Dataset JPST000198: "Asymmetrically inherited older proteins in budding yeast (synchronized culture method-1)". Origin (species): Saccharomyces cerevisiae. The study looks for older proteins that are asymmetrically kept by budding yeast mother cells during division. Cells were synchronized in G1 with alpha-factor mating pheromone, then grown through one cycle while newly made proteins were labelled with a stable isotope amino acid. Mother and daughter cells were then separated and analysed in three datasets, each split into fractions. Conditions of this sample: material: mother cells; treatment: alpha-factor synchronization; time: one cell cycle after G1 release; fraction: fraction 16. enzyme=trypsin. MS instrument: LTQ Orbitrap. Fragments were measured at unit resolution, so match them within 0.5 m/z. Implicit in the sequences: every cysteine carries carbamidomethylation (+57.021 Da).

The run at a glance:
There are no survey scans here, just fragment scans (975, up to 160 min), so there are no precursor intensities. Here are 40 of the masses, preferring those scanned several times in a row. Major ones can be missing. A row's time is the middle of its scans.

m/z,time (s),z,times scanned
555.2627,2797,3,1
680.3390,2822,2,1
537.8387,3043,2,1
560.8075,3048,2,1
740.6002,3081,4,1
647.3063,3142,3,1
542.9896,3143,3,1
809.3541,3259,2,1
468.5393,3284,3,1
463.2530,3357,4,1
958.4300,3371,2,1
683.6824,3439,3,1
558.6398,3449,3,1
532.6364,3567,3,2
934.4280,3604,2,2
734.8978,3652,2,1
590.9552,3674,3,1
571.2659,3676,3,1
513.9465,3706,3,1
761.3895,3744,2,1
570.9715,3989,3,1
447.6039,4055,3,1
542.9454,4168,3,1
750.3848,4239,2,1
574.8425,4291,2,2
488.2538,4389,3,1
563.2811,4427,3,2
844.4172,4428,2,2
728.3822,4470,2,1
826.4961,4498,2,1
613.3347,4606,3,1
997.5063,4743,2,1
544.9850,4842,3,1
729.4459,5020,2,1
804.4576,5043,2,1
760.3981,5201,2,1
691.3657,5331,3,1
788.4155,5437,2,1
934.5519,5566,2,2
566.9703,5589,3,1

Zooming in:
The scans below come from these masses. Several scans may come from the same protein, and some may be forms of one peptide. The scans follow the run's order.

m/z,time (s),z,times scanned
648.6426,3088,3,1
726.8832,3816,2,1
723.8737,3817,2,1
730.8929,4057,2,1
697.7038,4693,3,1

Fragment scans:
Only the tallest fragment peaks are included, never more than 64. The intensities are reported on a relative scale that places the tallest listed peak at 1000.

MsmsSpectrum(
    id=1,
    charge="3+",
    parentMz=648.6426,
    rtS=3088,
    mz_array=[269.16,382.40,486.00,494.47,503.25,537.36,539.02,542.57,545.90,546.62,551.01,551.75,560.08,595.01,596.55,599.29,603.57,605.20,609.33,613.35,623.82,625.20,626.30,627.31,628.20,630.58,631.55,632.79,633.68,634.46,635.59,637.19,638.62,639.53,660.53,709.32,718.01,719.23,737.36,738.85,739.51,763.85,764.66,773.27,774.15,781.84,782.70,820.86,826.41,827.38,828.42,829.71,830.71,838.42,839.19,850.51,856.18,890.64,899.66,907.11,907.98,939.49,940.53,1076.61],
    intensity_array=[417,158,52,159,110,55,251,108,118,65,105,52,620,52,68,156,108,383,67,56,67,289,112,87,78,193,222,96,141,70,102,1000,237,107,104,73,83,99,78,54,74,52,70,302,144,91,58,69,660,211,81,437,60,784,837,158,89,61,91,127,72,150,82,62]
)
Possible identities:
* MHLQDKDHISTMCLSK: almost certain
From: Translation initiation factor eIF2B subunit epsilon (GCD6, P32501)
Ions assigned: 269.16 (b(2)), 382.40 (b(3)), 494.47 (b(8)-H2O^2+), 503.25 (b(8)^2+), 539.02 (y(9)^2+), 551.01 (b(9)-H2O^2+), 560.08 (b(9)^2+), 596.55 (y(10)^2+), 603.57 (b(10)^2+), 605.20 (y(15)^3+), 625.20 (b(5)), 626.30 (b(5) isotope), 660.53 (y(11)^2+), 718.01 (y(12)^2+), 719.23 (b(12)^2+), 739.51 (y(6)), 781.84 (y(13)^2+), 826.41 (y(7)), 827.38 (y(7) isotope), 838.42 (y(14)^2+), 850.51 (b(7)-H2O), 856.18 (b(14)^2+), 890.64 (b(15)-H2O^2+), 899.66 (b(15)^2+), 907.11 (y(15)^2+), 939.49 (y(8)), 940.53 (y(8) isotope), 1076.61 (y(9))

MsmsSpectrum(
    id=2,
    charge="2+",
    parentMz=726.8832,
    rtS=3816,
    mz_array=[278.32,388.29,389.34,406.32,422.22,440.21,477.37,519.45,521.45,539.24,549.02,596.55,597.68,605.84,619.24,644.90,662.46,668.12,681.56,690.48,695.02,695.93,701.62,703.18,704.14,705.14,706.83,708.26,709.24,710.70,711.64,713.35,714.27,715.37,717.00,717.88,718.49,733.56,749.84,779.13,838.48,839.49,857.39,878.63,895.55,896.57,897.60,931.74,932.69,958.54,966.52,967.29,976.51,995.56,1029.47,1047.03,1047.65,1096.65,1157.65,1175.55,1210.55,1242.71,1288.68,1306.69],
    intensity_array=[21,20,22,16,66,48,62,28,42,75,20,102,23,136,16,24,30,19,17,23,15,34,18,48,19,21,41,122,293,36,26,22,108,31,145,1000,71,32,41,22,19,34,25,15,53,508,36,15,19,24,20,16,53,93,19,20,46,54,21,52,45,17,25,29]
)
Possible identities:
* EINTVYHLAQMK[Label:13C(6)]: almost certain
From: Nuclear membrane organization protein APQ12 (APQ12, P40532)
Ions assigned: 440.21 (b(4)-H2O), 539.24 (b(5)-H2O), 596.55 (y(5)), 597.68 (y(5) isotope), 605.84 (y(10)^2+), 662.46 (y(11)^2+), 717.88 (precursor-H2O^2+), 733.56 (y(6)), 839.49 (b(7)-H2O), 857.39 (b(7)), 896.57 (y(7)), 897.60 (y(7) isotope), 995.56 (y(8)), 1096.65 (y(9)), 1306.69 (y(11)-NH3)

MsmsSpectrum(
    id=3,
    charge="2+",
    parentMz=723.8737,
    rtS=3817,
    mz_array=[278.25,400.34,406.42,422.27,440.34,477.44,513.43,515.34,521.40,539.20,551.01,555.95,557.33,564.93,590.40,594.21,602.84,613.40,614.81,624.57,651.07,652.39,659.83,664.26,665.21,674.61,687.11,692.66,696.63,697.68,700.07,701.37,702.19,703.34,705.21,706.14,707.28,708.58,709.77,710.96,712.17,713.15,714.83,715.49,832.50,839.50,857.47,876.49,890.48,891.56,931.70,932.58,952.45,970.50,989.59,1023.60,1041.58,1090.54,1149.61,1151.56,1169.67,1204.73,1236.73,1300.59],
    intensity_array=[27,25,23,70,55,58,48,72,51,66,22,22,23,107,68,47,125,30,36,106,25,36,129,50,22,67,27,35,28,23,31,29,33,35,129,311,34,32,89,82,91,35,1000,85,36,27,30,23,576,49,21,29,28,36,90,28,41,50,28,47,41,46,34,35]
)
Against scan 2, this peptide measures about 6.02 Da lighter. Shared peaks include that scan's b(7). Moved by the same mass, divided by the ion's charge: scan 2's y(5) to 590.40, y(7) to 890.48, y(8) to 989.59, y(9) to 1090.54, y(10)^2+ to 602.84.
Possible identities:
* EINTVYHLAQMK: almost certain
From: Nuclear membrane organization protein APQ12 (APQ12, P40532)
Ions assigned: 278.25 (y(2)), 440.34 (b(4)-H2O), 477.44 (y(4)), 557.33 (b(5)), 590.40 (y(5)), 602.84 (y(10)^2+), 659.83 (y(11)^2+), 703.34 (b(6)-NH3), 714.83 (precursor-H2O^2+), 839.50 (b(7)-H2O), 857.47 (b(7)), 890.48 (y(7)), 891.56 (y(7) isotope), 952.45 (b(8)-H2O), 970.50 (b(8)), 989.59 (y(8)), 1023.60 (b(9)-H2O), 1041.58 (b(9)), 1090.54 (y(9)), 1151.56 (b(10)-H2O), 1169.67 (b(10)), 1204.73 (y(10)), 1300.59 (b(11))

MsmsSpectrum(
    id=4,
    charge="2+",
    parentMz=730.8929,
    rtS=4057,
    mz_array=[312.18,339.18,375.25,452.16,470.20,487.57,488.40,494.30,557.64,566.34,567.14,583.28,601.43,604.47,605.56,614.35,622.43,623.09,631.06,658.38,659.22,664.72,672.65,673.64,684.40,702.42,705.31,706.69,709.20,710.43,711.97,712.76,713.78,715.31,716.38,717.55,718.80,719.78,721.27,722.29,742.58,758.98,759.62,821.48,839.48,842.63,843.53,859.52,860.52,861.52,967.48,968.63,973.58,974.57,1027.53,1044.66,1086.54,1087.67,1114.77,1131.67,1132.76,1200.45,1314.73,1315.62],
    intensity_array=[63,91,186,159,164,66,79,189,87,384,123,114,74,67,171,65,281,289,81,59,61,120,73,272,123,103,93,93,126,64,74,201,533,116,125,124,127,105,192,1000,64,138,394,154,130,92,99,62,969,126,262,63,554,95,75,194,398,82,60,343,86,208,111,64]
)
Possible identities:
* DTISAITHQLNNK[Label:13C(6)]: almost certain
From: DNA-directed RNA polymerase III subunit RPC8 (RPC25, P35718)
Ions assigned: 312.18 (b(3)-H2O), 470.20 (b(5)-H2O), 487.57 (y(8)^2+), 488.40 (b(5)), 494.30 (y(4)), 566.34 (y(10)^2+), 583.28 (b(6)-H2O), 601.43 (b(6)), 604.47 (y(5)-H2O), 622.43 (y(5)), 623.09 (y(11)^2+), 673.64 (y(12)^2+), 684.40 (b(7)-H2O), 702.42 (b(7)), 722.29 (precursor-H2O^2+), 742.58 (y(6)-NH3), 759.62 (y(6)), 821.48 (b(8)-H2O), 839.48 (b(8)), 843.53 (y(7)-NH3), 860.52 (y(7)), 861.52 (y(7) isotope), 967.48 (b(9)), 968.63 (b(9) isotope), 973.58 (y(8)), 974.57 (y(8) isotope), 1027.53 (y(9)-NH3), 1044.66 (y(9)), 1114.77 (y(10)-NH3), 1131.67 (y(10)), 1132.76 (y(10) isotope)

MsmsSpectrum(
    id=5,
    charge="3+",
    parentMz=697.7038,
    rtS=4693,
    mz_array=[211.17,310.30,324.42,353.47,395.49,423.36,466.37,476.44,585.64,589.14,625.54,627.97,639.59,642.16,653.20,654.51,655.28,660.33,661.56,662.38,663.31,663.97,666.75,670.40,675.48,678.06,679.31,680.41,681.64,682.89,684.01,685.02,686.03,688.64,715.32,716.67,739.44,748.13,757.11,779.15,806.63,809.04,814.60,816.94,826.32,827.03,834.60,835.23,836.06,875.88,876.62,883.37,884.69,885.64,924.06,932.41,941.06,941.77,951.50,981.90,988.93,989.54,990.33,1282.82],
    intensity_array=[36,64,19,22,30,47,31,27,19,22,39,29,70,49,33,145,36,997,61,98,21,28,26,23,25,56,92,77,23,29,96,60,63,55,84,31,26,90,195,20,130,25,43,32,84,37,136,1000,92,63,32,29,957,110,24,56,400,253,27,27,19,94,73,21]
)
Possible identities:
* IPIVGVETNGCHVFNTSLK[Label:13C(6)]: almost certain
From: Catabolic L-serine/threonine dehydratase (CHA1, P25379)
Ions assigned: 211.17 (b(2)), 324.42 (b(3)), 423.36 (b(4)), 476.44 (y(8)^2+), 639.59 (b(12)^2+), 660.33 (y(18)^3+), 715.32 (y(6)), 748.13 (y(13)-H2O^2+), 757.11 (y(13)^2+), 806.63 (y(14)^2+), 814.60 (y(7)), 826.32 (y(15)-H2O^2+ or y(15)-NH3^2+), 835.23 (y(15)^2+), 884.69 (y(16)^2+), 941.06 (y(17)^2+), 951.50 (y(8)), 989.54 (y(18)^2+), 1282.82 (y(11))

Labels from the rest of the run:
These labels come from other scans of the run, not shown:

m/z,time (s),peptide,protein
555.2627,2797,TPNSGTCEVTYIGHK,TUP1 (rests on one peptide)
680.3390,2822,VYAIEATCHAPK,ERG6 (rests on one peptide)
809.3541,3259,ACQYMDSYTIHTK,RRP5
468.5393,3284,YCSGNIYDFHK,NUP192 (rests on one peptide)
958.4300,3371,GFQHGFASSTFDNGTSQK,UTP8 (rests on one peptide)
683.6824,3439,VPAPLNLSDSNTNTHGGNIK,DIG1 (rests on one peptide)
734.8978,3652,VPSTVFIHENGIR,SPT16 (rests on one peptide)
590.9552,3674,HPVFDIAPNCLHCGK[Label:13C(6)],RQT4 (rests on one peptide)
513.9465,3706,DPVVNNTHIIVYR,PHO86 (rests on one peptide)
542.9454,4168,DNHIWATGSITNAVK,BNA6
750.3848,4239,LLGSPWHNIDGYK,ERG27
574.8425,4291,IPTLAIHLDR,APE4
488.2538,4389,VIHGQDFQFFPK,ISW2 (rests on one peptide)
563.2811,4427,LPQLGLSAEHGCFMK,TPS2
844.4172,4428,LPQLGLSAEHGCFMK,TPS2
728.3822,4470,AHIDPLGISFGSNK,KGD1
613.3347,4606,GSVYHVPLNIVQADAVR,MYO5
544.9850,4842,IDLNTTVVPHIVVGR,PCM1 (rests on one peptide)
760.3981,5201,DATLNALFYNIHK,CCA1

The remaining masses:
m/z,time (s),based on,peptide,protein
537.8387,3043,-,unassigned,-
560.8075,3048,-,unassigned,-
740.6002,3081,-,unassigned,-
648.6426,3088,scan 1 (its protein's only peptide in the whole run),MHLQDKDHISTMCLSK,GCD6 (rests on one peptide)
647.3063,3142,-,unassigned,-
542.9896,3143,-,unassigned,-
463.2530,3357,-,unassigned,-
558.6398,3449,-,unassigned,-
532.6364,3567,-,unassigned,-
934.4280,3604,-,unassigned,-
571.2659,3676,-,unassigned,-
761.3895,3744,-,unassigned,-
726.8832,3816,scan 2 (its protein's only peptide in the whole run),EINTVYHLAQMK[Label:13C(6)],APQ12 (rests on one peptide)
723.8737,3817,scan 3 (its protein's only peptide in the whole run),EINTVYHLAQMK,APQ12 (rests on one peptide)
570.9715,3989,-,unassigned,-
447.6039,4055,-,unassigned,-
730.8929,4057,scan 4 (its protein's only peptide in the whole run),DTISAITHQLNNK[Label:13C(6)],RPC25 (rests on one peptide)
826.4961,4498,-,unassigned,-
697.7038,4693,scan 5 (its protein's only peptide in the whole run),IPIVGVETNGCHVFNTSLK[Label:13C(6)],CHA1 (rests on one peptide)
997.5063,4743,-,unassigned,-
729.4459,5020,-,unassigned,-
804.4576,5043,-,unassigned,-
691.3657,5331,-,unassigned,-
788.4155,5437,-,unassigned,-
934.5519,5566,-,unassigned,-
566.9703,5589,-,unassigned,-